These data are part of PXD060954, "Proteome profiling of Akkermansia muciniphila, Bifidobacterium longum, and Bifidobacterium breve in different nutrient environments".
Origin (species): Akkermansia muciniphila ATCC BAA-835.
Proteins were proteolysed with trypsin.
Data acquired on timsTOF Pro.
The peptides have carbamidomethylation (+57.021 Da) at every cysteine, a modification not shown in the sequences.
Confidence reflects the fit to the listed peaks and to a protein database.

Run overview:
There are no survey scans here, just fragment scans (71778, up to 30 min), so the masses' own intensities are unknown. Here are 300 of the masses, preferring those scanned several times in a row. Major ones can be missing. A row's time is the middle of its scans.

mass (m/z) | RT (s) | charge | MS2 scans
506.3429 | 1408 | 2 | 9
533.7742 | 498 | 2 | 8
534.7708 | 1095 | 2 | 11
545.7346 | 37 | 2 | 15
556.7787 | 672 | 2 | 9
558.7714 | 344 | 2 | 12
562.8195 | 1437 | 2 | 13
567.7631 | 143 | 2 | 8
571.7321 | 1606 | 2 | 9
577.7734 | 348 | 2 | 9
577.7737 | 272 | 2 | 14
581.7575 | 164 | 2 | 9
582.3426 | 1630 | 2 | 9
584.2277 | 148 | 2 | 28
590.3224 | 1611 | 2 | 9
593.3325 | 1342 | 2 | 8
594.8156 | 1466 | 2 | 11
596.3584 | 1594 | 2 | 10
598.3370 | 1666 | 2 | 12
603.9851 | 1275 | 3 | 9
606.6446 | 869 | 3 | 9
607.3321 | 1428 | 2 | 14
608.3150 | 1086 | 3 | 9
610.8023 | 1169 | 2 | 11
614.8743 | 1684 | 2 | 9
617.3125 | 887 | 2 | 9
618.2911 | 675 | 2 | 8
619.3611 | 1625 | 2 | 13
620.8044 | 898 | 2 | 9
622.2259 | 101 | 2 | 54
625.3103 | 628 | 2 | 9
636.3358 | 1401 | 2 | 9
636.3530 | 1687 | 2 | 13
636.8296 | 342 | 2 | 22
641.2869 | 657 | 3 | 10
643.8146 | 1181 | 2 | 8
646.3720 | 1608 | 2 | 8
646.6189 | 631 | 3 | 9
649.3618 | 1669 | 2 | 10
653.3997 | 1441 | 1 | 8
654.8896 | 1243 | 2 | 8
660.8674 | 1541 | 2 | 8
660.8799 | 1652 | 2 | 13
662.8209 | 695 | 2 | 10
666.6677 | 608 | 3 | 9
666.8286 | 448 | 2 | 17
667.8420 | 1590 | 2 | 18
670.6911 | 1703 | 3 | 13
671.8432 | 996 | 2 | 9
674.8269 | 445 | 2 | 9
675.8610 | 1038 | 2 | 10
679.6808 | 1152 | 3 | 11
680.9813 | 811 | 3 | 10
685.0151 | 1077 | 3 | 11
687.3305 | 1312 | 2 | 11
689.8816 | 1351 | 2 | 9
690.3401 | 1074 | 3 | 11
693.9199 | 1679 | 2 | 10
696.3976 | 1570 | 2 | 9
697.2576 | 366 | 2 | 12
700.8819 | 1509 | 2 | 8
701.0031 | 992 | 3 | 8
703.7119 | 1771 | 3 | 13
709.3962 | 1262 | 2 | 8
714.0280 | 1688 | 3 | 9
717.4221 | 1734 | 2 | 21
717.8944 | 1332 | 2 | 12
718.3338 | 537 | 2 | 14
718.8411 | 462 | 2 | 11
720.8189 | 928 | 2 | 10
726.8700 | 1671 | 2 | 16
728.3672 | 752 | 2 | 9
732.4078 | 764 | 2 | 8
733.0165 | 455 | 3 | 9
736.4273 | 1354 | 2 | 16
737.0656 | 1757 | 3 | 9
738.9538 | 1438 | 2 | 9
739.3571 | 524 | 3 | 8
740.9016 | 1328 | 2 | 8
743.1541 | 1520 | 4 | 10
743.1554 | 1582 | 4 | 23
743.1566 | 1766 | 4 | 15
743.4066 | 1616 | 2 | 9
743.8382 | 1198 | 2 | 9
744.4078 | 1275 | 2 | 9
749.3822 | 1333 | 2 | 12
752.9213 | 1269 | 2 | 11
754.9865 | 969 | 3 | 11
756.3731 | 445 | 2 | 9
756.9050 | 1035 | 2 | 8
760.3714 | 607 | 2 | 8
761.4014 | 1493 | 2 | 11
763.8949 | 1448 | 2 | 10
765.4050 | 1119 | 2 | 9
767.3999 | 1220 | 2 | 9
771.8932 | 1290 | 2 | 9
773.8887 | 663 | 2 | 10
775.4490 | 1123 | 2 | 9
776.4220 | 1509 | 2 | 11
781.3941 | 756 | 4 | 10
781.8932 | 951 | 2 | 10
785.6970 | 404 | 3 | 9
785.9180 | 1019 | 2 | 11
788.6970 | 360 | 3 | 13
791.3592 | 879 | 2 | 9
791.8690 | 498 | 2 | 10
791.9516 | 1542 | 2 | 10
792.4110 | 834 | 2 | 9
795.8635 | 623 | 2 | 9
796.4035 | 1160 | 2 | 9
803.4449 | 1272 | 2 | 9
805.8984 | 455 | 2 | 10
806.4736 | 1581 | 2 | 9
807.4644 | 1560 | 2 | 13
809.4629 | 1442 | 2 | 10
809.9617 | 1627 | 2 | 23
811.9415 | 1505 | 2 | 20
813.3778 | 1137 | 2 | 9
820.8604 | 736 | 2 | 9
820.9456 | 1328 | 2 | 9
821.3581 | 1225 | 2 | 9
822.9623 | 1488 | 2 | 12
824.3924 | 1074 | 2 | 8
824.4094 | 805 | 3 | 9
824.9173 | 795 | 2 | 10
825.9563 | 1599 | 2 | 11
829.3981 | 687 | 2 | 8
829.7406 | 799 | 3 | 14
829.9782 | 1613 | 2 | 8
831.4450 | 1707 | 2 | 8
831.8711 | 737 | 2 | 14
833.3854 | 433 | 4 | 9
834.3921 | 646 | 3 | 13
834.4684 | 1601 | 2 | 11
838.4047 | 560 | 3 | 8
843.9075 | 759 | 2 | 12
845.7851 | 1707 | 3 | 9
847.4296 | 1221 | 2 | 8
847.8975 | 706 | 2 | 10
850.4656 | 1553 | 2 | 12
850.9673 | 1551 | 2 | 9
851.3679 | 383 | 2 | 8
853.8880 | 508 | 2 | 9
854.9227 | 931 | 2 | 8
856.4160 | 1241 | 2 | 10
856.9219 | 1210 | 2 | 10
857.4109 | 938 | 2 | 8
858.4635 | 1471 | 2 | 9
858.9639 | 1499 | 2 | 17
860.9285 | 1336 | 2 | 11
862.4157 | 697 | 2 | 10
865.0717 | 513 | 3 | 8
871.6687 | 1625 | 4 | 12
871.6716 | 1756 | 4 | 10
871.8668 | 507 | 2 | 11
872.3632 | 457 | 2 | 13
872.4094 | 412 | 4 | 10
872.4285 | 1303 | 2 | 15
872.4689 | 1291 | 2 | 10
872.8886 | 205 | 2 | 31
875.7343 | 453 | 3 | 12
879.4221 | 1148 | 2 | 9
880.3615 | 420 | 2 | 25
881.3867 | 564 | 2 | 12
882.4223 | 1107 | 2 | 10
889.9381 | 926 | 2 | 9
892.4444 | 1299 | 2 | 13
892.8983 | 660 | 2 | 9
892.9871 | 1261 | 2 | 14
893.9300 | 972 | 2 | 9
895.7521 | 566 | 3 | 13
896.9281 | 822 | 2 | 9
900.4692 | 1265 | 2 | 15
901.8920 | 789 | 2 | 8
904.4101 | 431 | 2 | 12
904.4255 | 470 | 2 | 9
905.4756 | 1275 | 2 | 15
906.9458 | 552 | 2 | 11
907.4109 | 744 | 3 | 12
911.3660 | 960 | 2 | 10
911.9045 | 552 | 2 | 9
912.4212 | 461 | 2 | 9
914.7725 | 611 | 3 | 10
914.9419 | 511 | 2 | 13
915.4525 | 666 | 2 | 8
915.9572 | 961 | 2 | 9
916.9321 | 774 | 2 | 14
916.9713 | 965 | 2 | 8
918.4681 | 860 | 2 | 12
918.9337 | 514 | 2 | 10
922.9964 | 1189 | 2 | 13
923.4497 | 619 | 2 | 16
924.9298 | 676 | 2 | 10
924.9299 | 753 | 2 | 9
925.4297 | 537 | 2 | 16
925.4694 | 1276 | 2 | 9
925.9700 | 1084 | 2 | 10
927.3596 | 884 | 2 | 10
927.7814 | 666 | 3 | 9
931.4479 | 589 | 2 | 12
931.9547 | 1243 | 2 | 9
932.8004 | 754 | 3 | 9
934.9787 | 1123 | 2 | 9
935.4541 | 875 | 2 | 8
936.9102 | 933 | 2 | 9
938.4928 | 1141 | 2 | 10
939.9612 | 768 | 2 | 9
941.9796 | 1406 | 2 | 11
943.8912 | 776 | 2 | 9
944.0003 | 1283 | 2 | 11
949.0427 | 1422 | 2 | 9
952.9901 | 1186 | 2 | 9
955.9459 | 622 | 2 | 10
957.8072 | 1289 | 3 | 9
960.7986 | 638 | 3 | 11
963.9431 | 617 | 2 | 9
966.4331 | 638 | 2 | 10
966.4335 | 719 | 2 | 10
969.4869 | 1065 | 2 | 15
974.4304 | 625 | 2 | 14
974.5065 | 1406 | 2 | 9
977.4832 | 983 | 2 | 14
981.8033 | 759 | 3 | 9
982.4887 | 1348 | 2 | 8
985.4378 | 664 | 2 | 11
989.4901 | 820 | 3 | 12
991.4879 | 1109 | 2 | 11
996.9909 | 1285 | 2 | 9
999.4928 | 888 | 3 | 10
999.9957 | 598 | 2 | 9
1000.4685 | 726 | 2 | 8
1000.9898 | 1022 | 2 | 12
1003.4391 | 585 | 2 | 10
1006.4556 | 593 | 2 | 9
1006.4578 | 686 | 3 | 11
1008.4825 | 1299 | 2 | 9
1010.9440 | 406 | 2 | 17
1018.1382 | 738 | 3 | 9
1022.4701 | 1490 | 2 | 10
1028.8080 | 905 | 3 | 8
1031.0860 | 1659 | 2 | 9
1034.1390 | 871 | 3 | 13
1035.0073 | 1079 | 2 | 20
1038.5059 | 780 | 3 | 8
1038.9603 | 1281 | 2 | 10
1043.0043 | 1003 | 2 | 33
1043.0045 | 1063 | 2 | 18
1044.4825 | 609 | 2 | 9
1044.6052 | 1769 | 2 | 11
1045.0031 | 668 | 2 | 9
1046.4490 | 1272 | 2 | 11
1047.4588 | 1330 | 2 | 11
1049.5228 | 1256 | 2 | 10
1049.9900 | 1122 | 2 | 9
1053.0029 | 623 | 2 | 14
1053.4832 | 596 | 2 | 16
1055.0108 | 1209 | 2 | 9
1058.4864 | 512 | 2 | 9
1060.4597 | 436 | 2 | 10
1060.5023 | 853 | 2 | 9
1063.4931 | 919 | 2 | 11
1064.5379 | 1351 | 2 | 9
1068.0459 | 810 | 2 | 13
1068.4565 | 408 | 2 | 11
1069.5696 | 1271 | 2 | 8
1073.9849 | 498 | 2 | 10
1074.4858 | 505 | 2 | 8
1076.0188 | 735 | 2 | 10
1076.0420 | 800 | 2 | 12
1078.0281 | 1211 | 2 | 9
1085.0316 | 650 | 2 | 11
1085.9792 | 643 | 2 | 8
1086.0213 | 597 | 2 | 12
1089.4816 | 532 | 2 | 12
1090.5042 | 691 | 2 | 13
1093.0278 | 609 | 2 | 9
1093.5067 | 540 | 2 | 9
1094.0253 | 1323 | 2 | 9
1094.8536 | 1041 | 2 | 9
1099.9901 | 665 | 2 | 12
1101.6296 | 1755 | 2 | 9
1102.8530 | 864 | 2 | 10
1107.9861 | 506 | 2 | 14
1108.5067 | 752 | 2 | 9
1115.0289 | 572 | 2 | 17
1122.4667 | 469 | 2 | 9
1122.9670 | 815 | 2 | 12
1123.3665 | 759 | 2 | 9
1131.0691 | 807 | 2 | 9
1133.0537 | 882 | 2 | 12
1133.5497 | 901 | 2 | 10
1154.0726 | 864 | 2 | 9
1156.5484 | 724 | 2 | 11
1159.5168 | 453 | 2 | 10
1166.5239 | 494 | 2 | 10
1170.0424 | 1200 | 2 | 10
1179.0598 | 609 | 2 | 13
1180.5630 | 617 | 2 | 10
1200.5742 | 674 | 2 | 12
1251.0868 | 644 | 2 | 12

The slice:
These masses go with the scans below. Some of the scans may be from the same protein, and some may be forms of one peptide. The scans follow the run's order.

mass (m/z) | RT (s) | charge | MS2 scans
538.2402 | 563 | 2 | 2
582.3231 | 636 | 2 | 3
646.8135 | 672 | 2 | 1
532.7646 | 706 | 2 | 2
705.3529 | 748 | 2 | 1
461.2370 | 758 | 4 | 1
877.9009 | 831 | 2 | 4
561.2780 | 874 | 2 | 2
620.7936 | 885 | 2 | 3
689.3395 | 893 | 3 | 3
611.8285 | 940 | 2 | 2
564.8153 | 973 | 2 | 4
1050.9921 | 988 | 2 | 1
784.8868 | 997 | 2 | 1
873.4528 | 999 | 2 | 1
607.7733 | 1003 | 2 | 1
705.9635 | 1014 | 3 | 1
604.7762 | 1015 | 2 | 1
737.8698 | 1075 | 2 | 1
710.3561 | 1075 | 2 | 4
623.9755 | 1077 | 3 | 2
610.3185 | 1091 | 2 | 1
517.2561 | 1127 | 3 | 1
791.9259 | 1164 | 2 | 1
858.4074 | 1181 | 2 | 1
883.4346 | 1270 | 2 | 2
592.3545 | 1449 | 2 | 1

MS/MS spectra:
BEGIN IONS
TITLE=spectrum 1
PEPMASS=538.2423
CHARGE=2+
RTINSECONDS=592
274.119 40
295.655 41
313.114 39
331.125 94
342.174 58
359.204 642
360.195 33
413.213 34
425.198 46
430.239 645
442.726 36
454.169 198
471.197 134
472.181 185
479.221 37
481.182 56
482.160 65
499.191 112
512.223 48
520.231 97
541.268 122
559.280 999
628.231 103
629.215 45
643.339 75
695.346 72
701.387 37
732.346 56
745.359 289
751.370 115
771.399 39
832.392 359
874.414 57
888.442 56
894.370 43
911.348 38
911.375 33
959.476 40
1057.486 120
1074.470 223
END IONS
Candidates:
  ENSWEAPSR - firm, 99%
Peak labels: 274.119 internal-SW | 313.114 b3-H2O | 331.125 b3 | 342.174 y3-NH3 | 359.204 y3 | 413.213 y4-NH3 | 430.239 y4 | 499.191 b4-H2O | 541.268 y5-H2O | 559.280 y5 | 628.231 b5-H2O | 629.215 b5-NH3 | 745.359 y6 | 832.392 y7

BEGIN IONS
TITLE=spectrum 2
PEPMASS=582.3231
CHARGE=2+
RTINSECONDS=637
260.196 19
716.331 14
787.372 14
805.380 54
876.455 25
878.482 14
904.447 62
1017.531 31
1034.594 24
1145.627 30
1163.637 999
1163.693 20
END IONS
Candidates:
  ERPYSTAVLK - firm, 99%
Peak labels: 260.196 y2 | 716.331 b6-H2O | 787.372 b7-H2O | 805.380 b7 | 876.455 a8 | 904.447 b8 | 1017.531 b9 | 1034.594 y9 | 1163.637 p

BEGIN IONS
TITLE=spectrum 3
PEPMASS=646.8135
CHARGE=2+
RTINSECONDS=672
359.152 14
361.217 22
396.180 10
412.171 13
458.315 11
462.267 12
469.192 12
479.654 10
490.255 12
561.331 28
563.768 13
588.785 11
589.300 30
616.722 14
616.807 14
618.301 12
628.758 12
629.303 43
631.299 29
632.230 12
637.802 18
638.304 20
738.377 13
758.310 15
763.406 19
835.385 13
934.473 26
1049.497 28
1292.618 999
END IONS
Candidates: no confident match

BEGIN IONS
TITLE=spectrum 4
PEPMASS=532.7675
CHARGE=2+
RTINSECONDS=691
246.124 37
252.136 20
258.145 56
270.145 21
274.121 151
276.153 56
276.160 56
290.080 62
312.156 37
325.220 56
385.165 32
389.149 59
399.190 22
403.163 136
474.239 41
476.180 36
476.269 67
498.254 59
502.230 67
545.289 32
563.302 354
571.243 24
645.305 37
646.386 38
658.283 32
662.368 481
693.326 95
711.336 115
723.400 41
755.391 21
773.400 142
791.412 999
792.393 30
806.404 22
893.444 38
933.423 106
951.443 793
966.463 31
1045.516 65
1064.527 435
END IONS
Candidates:
  LCEVSSLEK - firm, 99%
Peak labels: 246.124 a2 | 258.145 y2-H2O | 274.121 b2 | 276.153 y2 | 290.080 internal-CE | 389.149 internal-CEV | 403.163 b3 | 474.239 a4 | 476.180 internal-CEVS | 476.269 y4 | 502.230 b4 | 545.289 y5-H2O | 563.302 y5 | 658.283 b6-H2O | 662.368 y6 | 773.400 y7-H2O | 791.412 y7 | 933.423 y8-H2O | 951.443 y8 | 1064.527 p

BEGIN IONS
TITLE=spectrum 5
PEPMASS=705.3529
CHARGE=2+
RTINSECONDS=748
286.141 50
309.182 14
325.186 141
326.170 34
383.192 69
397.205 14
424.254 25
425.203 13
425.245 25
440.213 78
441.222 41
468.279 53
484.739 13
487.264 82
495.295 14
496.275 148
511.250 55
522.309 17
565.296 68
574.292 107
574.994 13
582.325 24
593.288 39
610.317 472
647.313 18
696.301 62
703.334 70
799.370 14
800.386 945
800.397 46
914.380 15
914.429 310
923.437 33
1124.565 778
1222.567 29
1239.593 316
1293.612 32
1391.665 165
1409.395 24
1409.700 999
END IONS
Candidates:
  VADPLNPESPQSR - firm, 99%
Peak labels: 286.141 b3 | 325.186 internal-PLN | 326.170 internal-DPL | 383.192 b4 | 397.205 internal-ADPL | 440.213 internal-DPLN | 468.279 a5 | 487.264 y4 | 496.275 b5 | 574.292 y5 | 582.325 a6 | 593.288 b6-NH3 | 610.317 b6 | 703.334 y6 | 800.386 y7 | 914.429 y8 | 923.437 b9 | 1124.565 y10 | 1222.567 y11-NH3 | 1239.593 y11 | 1293.612 y12-NH3 | 1409.700 p

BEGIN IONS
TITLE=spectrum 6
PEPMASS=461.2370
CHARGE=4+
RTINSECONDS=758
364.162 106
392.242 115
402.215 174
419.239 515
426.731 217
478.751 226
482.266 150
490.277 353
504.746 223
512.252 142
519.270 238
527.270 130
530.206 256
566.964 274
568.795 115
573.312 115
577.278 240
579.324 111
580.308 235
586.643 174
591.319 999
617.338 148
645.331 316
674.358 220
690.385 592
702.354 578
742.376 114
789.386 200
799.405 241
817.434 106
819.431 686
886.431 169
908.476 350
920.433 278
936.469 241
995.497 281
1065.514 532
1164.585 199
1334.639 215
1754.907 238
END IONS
Candidates:
  SGYVRPEPHEVTAPFR - firm, 99%
Peak labels: 364.162 internal-EPH | 402.215 y3-NH3 | 419.239 y3 | 478.751 y8 2+ | 482.266 internal-VRPE | 490.277 y4 | 512.252 b9 2+ | 527.270 y9 2+ | 573.312 y5-H2O | 591.319 y5 | 690.385 y6 | 789.386 b7 | 819.431 y7 | 886.431 b8 | 1164.585 y10-H2O | 1334.639 b12-H2O | 1754.907 y15

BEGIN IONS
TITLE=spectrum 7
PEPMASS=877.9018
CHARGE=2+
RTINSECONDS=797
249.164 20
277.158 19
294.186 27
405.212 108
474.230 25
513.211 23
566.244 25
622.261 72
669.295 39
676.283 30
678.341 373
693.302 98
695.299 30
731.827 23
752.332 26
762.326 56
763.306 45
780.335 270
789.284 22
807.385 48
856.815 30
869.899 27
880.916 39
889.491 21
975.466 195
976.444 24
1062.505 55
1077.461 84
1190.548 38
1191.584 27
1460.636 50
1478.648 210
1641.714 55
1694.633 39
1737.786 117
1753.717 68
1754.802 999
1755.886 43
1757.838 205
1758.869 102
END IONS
Candidates:
  LYQCGASPAEPGEFTK - firm, 99%
Peak labels: 277.158 b2 | 405.212 b3 | 622.261 b5 | 678.341 y6 | 693.302 b6 | 752.332 a7 | 762.326 b7-H2O | 763.306 b7-NH3 | 780.335 b7 | 807.385 y7 | 975.466 y9 | 1062.505 y10 | 1077.461 b10 | 1460.636 y14-H2O | 1478.648 y14 | 1641.714 y15 | 1754.802 p

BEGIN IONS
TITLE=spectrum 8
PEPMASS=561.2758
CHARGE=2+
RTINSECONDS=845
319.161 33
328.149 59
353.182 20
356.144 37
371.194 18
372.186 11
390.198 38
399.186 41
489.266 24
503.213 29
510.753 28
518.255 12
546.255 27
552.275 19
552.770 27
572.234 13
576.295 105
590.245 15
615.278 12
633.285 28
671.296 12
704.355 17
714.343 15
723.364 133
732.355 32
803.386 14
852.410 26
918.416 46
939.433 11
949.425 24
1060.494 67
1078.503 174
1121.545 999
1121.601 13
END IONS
Candidates:
  ATPESIFDNK - tentative, 45%
  ATPESFIDNK - speculative, 10%
The peaks leave doubt about the order of one residue pair.
Peak labels for the leading candidate: 353.182 y6-H2O 2+ | 371.194 a4 | 399.186 b4 | 552.275 p-H2O 2+ | 552.770 p-NH3 2+ | 723.364 y6 | 852.410 y7 | 1121.545 p

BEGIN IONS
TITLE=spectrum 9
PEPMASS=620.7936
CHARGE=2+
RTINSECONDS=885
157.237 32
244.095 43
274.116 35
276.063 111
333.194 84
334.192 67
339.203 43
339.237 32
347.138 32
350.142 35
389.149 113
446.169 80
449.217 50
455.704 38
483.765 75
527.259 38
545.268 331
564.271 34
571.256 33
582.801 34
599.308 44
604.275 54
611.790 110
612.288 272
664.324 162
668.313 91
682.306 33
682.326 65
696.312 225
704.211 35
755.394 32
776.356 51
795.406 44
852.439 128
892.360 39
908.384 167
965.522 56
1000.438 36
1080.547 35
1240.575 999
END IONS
Candidates:
  CDLGIHPDWK - firm, 99%
Peak labels: 276.063 b2 | 333.194 y2 | 350.142 internal-HPD | 389.149 b3 | 446.169 b4 | 527.259 y4-H2O | 545.268 y4 | 611.790 p-H2O 2+ | 612.288 p-NH3 2+ | 664.324 y5-H2O | 668.313 a6 | 682.326 y5 | 696.312 b6 | 795.406 y6 | 852.439 y7 | 908.384 b8 | 965.522 y8 | 1080.547 y9 | 1240.575 p

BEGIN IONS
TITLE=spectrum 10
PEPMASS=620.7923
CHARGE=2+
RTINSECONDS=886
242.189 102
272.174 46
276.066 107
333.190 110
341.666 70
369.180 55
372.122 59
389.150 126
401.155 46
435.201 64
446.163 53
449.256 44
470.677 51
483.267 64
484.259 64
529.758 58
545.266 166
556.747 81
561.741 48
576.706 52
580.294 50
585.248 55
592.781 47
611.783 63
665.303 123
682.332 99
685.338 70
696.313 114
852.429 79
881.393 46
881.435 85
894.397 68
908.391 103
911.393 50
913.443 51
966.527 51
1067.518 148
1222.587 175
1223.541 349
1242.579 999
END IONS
The same precursor as scan 9 and at about the same time. Shared peaks include scan 9's b3, b4, b6, b8, y2, y4, y5 and y7.
Candidates:
  CDLGIHPDWK - firm, 99%
Peak labels: 276.066 b2 | 333.190 y2 | 341.666 y5 2+ | 389.150 b3 | 446.163 b4 | 483.267 y8 2+ | 545.266 y4 | 611.783 p-H2O 2+ | 665.303 y5-NH3 | 682.332 y5 | 696.313 b6 | 852.429 y7 | 908.391 b8

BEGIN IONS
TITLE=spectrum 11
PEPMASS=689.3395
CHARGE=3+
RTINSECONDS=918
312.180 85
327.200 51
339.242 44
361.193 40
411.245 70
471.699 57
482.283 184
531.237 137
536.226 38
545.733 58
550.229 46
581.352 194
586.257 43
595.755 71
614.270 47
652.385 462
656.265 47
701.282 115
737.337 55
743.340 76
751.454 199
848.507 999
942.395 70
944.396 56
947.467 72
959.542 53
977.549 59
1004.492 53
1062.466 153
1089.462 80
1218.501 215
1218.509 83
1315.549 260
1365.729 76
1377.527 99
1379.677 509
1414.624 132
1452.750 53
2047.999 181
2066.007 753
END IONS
Candidates:
  AFEEHSPSGFEPVAVAVHR - firm, 99%
Peak labels: 312.180 y2 | 411.245 y3 | 471.699 b9 2+ | 482.283 y4 | 536.226 b10-H2O 2+ | 581.352 y5 | 652.385 y6 | 701.282 b6 | 743.340 b14 2+ | 751.454 y7 | 848.507 y8 | 942.395 b9 | 959.542 y9-H2O | 977.549 y9 | 1089.462 b10 | 1218.509 b11 | 1315.549 b12 | 1365.729 y13 | 1414.624 b13 | 1452.750 y14 | 2066.007 p

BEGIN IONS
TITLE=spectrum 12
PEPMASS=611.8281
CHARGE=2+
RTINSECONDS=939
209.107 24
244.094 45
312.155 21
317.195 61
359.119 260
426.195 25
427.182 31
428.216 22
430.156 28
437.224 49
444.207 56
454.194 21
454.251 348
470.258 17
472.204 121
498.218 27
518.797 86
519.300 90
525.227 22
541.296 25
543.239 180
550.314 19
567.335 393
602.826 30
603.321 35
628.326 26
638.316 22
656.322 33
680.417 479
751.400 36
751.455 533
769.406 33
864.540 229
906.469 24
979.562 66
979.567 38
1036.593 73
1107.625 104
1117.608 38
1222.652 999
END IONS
Candidates:
  DAGDLALLHAAR - firm, 99%
Peak labels: 244.094 b3 | 317.195 y3 | 359.119 b4 | 437.224 y4-NH3 | 444.207 a5 | 454.194 b5-H2O | 454.251 y4 | 472.204 b5 | 518.797 y10 2+ | 519.300 y10 2+ isotope | 525.227 b6-H2O | 543.239 b6 | 550.314 y5-NH3 | 567.335 y5 | 602.826 p-H2O 2+ | 603.321 p-NH3 2+ | 628.326 a7 | 638.316 b7-H2O | 656.322 b7 | 680.417 y6 | 751.400 b8-H2O | 751.455 y7 | 769.406 b8 | 864.540 y8 | 906.469 b9 | 979.567 y9 | 1036.593 y10 | 1107.625 y11 | 1222.652 p

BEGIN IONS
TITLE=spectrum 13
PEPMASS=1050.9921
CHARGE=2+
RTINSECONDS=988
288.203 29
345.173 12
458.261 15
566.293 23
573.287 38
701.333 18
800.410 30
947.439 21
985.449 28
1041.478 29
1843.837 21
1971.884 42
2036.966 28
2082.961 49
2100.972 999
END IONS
Candidates: none found

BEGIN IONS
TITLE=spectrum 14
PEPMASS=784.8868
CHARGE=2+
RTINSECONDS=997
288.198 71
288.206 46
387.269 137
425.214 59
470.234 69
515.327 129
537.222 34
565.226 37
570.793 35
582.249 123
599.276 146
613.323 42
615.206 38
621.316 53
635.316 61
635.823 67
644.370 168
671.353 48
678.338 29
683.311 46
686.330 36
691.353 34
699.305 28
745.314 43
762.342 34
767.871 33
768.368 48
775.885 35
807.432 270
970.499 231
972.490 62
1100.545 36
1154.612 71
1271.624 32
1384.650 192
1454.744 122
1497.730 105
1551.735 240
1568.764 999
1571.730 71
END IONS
Candidates:
  ALGNNEYYEQVLR - firm, 99%
Peak labels: 288.206 y2 | 387.269 y3 | 470.234 b5 | 515.327 y4 | 582.249 b6-NH3 | 599.276 b6 | 644.370 y5 | 745.314 b7-NH3 | 762.342 b7 | 775.885 p-H2O 2+ | 807.432 y6 | 970.499 y7 | 1384.650 y11 | 1497.730 y12 | 1568.764 p

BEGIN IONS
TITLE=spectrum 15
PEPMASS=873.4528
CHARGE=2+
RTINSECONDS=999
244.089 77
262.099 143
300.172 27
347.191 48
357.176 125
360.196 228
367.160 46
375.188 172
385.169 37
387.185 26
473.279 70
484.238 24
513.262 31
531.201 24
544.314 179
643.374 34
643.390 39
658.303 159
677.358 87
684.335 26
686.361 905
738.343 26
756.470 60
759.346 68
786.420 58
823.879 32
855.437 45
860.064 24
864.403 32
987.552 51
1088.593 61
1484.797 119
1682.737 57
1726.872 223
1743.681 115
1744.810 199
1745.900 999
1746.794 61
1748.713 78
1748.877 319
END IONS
Candidates:
  SSSLPGETGSSLVAINAR - firm, 99%
Peak labels: 244.089 b3-H2O | 262.099 b3 | 347.191 a4 | 357.176 b4-H2O | 360.196 y3 | 375.188 b4 | 385.169 internal-PGET | 473.279 y4 | 544.314 y5 | 643.390 y6 | 658.303 b7 | 677.358 y14-H2O 2+ | 686.361 y14 2+ | 756.470 y7 | 759.346 b8 | 786.420 y16 2+ | 987.552 y10 | 1088.593 y11 | 1484.797 y15 | 1745.900 p

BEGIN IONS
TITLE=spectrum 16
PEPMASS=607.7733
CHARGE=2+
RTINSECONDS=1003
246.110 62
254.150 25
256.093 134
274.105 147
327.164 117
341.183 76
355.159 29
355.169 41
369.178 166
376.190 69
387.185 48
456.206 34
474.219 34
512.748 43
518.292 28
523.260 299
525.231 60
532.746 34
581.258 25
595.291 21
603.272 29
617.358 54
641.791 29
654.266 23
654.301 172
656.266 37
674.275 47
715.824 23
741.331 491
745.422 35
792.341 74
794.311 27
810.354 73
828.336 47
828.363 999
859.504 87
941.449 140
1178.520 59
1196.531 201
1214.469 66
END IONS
Candidates:
  DGTISSMFSGGR - firm, 99%
Peak labels: 246.110 a3 | 256.093 b3-H2O | 274.105 b3 | 369.178 b4-H2O | 376.190 y4 | 387.185 b4 | 456.206 b5-H2O | 474.219 b5 | 512.748 y10-H2O 2+ | 523.260 y5 | 654.301 y6 | 674.275 b7-H2O | 741.331 y7 | 810.354 y8-H2O | 828.363 y8 | 941.449 y9

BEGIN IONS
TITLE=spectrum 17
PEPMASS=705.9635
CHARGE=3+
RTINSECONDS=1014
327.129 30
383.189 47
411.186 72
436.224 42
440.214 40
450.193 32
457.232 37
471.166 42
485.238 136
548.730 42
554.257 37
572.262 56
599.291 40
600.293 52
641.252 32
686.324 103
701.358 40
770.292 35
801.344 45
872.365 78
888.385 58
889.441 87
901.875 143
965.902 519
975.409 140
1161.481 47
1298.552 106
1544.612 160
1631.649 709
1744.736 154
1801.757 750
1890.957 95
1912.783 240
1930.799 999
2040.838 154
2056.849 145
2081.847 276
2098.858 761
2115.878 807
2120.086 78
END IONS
Candidates:
  GQEGLSMDHWSSDSYFNR - firm, 99%
Peak labels: 436.224 y3 | 471.166 internal-SMDH | 485.238 b5 | 554.257 b6-H2O | 572.262 b6 | 599.291 y4 | 686.324 y5 | 801.344 y6 | 888.385 y7 | 965.902 y16 2+ | 975.409 y8 | 1161.481 y9 | 1298.552 y10 | 1544.612 y12 | 1631.649 y13 | 1744.736 y14 | 1801.757 y15 | 1912.783 y16-H2O | 1930.799 y16 | 2040.838 y17-H2O | 2115.878 p

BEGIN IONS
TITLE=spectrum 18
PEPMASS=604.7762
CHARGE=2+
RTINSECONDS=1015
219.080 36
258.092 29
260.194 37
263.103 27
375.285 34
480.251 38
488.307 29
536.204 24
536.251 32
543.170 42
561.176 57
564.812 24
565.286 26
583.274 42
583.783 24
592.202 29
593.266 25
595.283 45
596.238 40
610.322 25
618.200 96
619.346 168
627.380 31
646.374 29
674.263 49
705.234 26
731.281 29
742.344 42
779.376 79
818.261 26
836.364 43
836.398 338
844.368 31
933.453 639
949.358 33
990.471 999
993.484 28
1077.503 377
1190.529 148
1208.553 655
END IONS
Candidates:
  MSGPGCMDILK - firm, 99%
Peak labels: 219.080 b2 | 258.092 b3-H2O | 260.194 y2 | 488.307 y4 | 561.176 internal-PGCMD | 619.346 y5 | 674.263 internal-PGCMDI | 779.376 y6 | 818.261 b8-H2O | 836.398 y7 | 933.453 y8 | 949.358 b9 | 990.471 y9 | 1077.503 y10

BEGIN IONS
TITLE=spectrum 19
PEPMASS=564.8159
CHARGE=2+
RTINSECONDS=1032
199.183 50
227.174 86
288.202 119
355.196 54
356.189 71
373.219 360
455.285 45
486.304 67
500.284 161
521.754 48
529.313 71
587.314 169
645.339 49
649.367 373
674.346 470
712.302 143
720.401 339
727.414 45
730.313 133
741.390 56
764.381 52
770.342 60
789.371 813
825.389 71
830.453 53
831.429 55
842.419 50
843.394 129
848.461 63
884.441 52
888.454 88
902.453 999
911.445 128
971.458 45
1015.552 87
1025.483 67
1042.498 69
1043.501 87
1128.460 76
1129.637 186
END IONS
Candidates:
  LLLDSSPDLR - fair, 65%
  ILLDSSPDLR - speculative, 30%
The I/L forms fit the peaks equally well.
Peak labels for the leading candidate: 199.183 a2 | 227.174 b2 | 288.202 y2 | 455.285 b4 | 500.284 y4 | 587.314 y5 | 674.346 y6 | 789.371 y7 | 884.441 y8-H2O | 902.453 y8
Likely interfering peptide: EGTGHTFIQAYIPTR (3+), giving 373.219 y3 | 486.304 y4 | 649.367 y5 | 720.401 y6 | 730.313 b7 | 843.394 b8 | 848.461 y7 | 971.458 b9 | 1042.498 b10

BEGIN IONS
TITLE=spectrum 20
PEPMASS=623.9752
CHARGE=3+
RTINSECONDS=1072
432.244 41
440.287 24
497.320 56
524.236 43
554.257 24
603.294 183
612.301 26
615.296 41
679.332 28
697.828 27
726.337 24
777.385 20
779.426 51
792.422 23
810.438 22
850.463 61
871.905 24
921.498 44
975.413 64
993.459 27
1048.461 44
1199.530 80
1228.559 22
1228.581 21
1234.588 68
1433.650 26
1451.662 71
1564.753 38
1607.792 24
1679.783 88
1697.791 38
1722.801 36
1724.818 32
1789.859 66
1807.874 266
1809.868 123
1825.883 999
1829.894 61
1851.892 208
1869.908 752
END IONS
Candidates: no peptide assigned

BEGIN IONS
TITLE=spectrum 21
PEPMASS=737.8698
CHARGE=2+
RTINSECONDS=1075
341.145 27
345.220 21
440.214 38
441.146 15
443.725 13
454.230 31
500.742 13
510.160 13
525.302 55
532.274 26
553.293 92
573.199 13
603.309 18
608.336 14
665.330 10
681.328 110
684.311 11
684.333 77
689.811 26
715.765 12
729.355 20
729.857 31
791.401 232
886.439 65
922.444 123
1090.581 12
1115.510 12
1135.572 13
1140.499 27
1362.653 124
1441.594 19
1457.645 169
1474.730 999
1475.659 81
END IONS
Candidates:
  LPENVMPAYDGLR - firm, 99%
Peak labels: 341.145 internal-PEN | 345.220 y3 | 440.214 internal-PENV | 454.230 b4 | 525.302 a5 | 553.293 b5 | 681.328 y12 2+ | 684.333 b6 | 729.355 p-NH3 2+ | 729.857 p-NH3 2+ isotope | 791.401 y7 | 922.444 y8 | 1135.572 y10 | 1474.730 p
Likely interfering peptide: QMTDNPWADIER (2+), giving 532.274 y4 | 603.309 y5 | 886.439 y7 | 1115.510 y9

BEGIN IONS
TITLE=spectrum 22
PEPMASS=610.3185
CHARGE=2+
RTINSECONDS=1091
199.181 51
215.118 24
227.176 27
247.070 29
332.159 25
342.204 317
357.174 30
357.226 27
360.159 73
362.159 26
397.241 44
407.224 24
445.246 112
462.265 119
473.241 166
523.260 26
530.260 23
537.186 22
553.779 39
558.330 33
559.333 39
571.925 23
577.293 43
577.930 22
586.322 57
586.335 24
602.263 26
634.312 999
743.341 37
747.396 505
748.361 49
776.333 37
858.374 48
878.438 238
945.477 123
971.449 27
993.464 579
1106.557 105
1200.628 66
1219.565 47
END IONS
Candidates:
  ILDMIGDSSIR - firm, 99%
Peak labels: 199.181 a2 | 227.176 b2 | 342.204 b3 | 357.226 y3-H2O | 360.159 internal-LDM | 445.246 y4-NH3 | 462.265 y4 | 473.241 b4 | 553.779 y10 2+ | 558.330 a5 | 577.293 y5 | 586.322 b5 | 634.312 y6 | 747.396 y7 | 878.438 y8 | 993.464 y9 | 1106.557 y10

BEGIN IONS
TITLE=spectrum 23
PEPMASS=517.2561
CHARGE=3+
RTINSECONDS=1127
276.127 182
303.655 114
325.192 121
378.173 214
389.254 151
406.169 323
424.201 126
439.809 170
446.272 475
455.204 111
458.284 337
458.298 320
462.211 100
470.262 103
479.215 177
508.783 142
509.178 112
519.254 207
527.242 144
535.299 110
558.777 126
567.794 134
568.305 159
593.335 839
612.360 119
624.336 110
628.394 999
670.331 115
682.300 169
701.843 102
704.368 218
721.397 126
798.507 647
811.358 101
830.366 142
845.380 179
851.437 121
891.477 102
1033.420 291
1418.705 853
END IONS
Candidates:
  MGDLHGAFQFGTLR - firm, 99%
Peak labels: 389.254 y3 | 446.272 y4 | 470.262 y8 2+ | 479.215 b9 2+ | 558.777 y10-NH3 2+ | 593.335 y5 | 682.300 b7 | 704.368 y6-NH3 | 721.397 y6 | 811.358 b8-H2O | 851.437 y7-NH3 | 1418.705 y13

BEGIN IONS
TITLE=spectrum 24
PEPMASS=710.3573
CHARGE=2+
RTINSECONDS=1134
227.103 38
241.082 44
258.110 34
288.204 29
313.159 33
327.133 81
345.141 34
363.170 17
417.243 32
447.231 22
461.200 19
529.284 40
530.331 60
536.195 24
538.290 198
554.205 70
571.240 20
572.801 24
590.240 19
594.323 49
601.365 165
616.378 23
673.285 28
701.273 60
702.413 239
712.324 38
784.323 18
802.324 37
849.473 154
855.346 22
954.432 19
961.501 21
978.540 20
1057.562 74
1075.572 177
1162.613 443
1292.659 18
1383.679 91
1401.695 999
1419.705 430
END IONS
Candidates:
  QESPEFTALELR - firm, 99%
Peak labels: 227.103 internal-PE | 241.082 b2-NH3 | 258.110 b2 | 288.204 y2 | 327.133 b3-H2O | 345.141 b3 | 417.243 y3 | 461.200 internal-SPEF | 529.284 y9-H2O 2+ | 530.331 y4 | 538.290 y9 2+ | 554.205 b5-NH3 | 571.240 b5 | 572.801 y10-H2O 2+ | 601.365 y5 | 701.273 b6-NH3 | 702.413 y6 | 802.324 b7-NH3 | 849.473 y7 | 961.501 y8-NH3 | 978.540 y8 | 1057.562 y9-H2O | 1075.572 y9 | 1162.613 y10 | 1419.705 p

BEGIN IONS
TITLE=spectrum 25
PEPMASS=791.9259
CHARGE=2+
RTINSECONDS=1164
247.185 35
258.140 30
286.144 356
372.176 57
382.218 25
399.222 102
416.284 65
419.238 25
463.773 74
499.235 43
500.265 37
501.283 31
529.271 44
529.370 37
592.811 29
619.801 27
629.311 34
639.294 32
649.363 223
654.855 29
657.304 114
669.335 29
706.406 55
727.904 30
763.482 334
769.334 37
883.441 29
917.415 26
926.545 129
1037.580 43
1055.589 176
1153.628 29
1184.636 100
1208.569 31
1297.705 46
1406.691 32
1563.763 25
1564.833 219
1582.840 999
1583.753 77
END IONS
Candidates:
  DGILEEYPHLAVVK - firm, 99%
Peak labels: 258.140 a3 | 286.144 b3 | 372.176 internal-LEE | 399.222 b4 | 416.284 y4 | 419.238 internal-PHLA | 463.773 y8 2+ | 529.370 y5 | 592.811 y10 2+ | 619.801 b11 2+ | 629.311 a6 | 639.294 b6-H2O | 649.363 y11 2+ | 657.304 b6 | 669.335 b12 2+ | 763.482 y7 | 917.415 b8 | 926.545 y8 | 1037.580 y9-H2O | 1055.589 y9 | 1184.636 y10 | 1297.705 y11 | 1582.840 p

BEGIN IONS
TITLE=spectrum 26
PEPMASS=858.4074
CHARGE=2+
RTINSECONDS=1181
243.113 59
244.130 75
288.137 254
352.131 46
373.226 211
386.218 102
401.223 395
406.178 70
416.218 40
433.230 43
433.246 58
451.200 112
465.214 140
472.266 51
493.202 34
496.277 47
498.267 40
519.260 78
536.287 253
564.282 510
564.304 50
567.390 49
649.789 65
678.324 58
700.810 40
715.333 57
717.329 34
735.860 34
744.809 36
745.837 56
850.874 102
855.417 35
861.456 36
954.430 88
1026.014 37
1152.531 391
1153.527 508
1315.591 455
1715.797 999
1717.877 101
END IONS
Candidates:
  MGVIYPTFEEYPNR - good, 90%
Peak labels: 288.137 b3 | 373.226 a4 | 386.218 y3 | 401.223 b4 | 433.246 internal-GVIY | 536.287 a5 | 564.282 b5 | 649.789 y10-NH3 2+ | 678.324 y5 | 954.430 y7 | 1152.531 y9 | 1153.527 y9 isotope | 1315.591 y10 | 1715.797 p

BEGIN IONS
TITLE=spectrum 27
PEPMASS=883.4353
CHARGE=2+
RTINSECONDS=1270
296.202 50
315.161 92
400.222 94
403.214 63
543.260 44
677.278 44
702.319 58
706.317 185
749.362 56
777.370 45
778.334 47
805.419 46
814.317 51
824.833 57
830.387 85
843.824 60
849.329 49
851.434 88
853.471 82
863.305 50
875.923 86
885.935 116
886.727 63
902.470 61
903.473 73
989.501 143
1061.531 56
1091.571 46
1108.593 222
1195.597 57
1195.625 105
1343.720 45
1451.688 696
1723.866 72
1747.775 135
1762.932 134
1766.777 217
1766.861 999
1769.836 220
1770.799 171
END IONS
Candidates:
  SGGLPMYASPMTVDALR - good, 90%
Peak labels: 315.161 b4 | 543.260 b6 | 706.317 b7 | 805.419 y7 | 902.470 y8 | 989.501 y9 | 1451.688 y13

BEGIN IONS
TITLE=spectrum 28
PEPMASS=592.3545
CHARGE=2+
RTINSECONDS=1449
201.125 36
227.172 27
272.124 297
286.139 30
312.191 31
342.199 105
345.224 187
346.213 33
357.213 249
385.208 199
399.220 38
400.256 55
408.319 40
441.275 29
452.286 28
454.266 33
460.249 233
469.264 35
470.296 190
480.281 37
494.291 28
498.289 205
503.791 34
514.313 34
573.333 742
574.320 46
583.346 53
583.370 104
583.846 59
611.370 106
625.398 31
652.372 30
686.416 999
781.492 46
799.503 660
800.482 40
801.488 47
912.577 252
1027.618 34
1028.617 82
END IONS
Candidates:
  GVDLLIIDGLR - firm, 99%
Peak labels: 272.124 b3 | 286.139 internal-IDG | 342.199 internal-DLL | 345.224 y3 | 357.213 a4 | 385.208 b4 | 399.220 internal-IIDG | 400.256 y7 2+ | 460.249 y4 | 470.296 a5 | 480.281 b5-H2O | 498.289 b5 | 514.313 y9 2+ | 573.333 y5 | 583.346 p-H2O 2+ | 583.846 p-NH3 2+ | 611.370 b6 | 686.416 y6 | 781.492 y7-H2O | 799.503 y7 | 912.577 y8 | 1027.618 y9

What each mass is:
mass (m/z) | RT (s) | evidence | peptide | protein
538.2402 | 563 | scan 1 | ENSWEAPSR | Cytochrome B561 (B2UPR1)
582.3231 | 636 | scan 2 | ERPYSTAVLK | Cytochrome B561 (B2UPR1)
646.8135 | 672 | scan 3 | unknown | -
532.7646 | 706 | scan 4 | LCEVSSLEK | Cytochrome B561 (B2UPR1)
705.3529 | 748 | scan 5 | VADPLNPESPQSR | Uncharacterized protein (B2UR90)
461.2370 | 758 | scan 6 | SGYVRPEPHEVTAPFR | Beta-lactamase domain protein (B2UQH6)
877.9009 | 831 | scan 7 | LYQCGASPAEPGEFTK | mnmE
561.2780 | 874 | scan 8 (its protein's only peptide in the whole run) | ATPESIFDNK (only a guess) | Uncharacterized protein (A0A6N2VGZ9), if the peptide is right (rests on one peptide)
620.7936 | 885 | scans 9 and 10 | CDLGIHPDWK | mnmE
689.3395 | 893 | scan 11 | AFEEHSPSGFEPVAVAVHR | Cytochrome B561 (B2UPR1)
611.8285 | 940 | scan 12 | DAGDLALLHAAR | Cytochrome B561 (B2UPR1)
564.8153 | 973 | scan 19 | LLLDSSPDLR (I or L uncertain) | Beta-lactamase domain protein (B2UQH6)
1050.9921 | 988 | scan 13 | unknown | -
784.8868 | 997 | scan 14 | ALGNNEYYEQVLR | Aminotransferase (B2UML1)
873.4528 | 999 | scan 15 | SSSLPGETGSSLVAINAR | mnmE
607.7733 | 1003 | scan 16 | DGTISSMFSGGR | Cytochrome B561 (B2UPR1)
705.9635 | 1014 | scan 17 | GQEGLSMDHWSSDSYFNR | Uncharacterized protein (B2UR90)
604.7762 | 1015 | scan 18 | MSGPGCMDILK | mnmE
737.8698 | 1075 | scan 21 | LPENVMPAYDGLR | Beta-lactamase domain protein (B2UQH6)
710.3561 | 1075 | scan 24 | QESPEFTALELR | mnmE
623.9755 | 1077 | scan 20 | unknown | -
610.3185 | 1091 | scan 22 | ILDMIGDSSIR | Uncharacterized protein (B2UR90)
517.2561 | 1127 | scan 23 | MGDLHGAFQFGTLR | Cytochrome B561 (B2UPR1)
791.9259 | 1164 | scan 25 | DGILEEYPHLAVVK | Aminotransferase (B2UML1)
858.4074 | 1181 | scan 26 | MGVIYPTFEEYPNR | Aminotransferase (B2UML1)
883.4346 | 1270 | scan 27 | SGGLPMYASPMTVDALR | Beta-lactamase domain protein (B2UQH6)
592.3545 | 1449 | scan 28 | GVDLLIIDGLR | Beta-lactamase domain protein (B2UQH6)

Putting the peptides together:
- Scans 1, 2, 4, 11, 12, 16 and 23: 7 peptides of Cytochrome B561 (Amuc_2130, B2UPR1). These scans cover residues 43-54, 66-84, 107-115, 121-139, 207-220 and 368-379 of its 390 residues.
- Scans 5, 17 and 22: 3 peptides of Uncharacterized protein (Amuc_1149, B2UR90). These scans cover residues 15-27, 67-84 and 175-185 of its 192 residues.
- Scans 6, 19, 21, 27 and 28: 5 peptides of Beta-lactamase domain protein (Amuc_0878, B2UQH6). These scans cover residues 51-60, 98-114, 128-143, 192-202 and 245-257 of its 261 residues.
- Scans 7, 9, 10, 15, 18 and 24: 5 peptides of tRNA modification GTPase MnmE (mnmE, B2UPK5). These scans cover residues 25-35, 102-117, 333-342, 369-386 and 408-419 of its 449 residues.
- Scans 14, 25 and 26: 3 peptides of Aminotransferase (Amuc_1749, B2UML1). These scans cover residues 197-209, 343-356 and 444-457 of its 630 residues.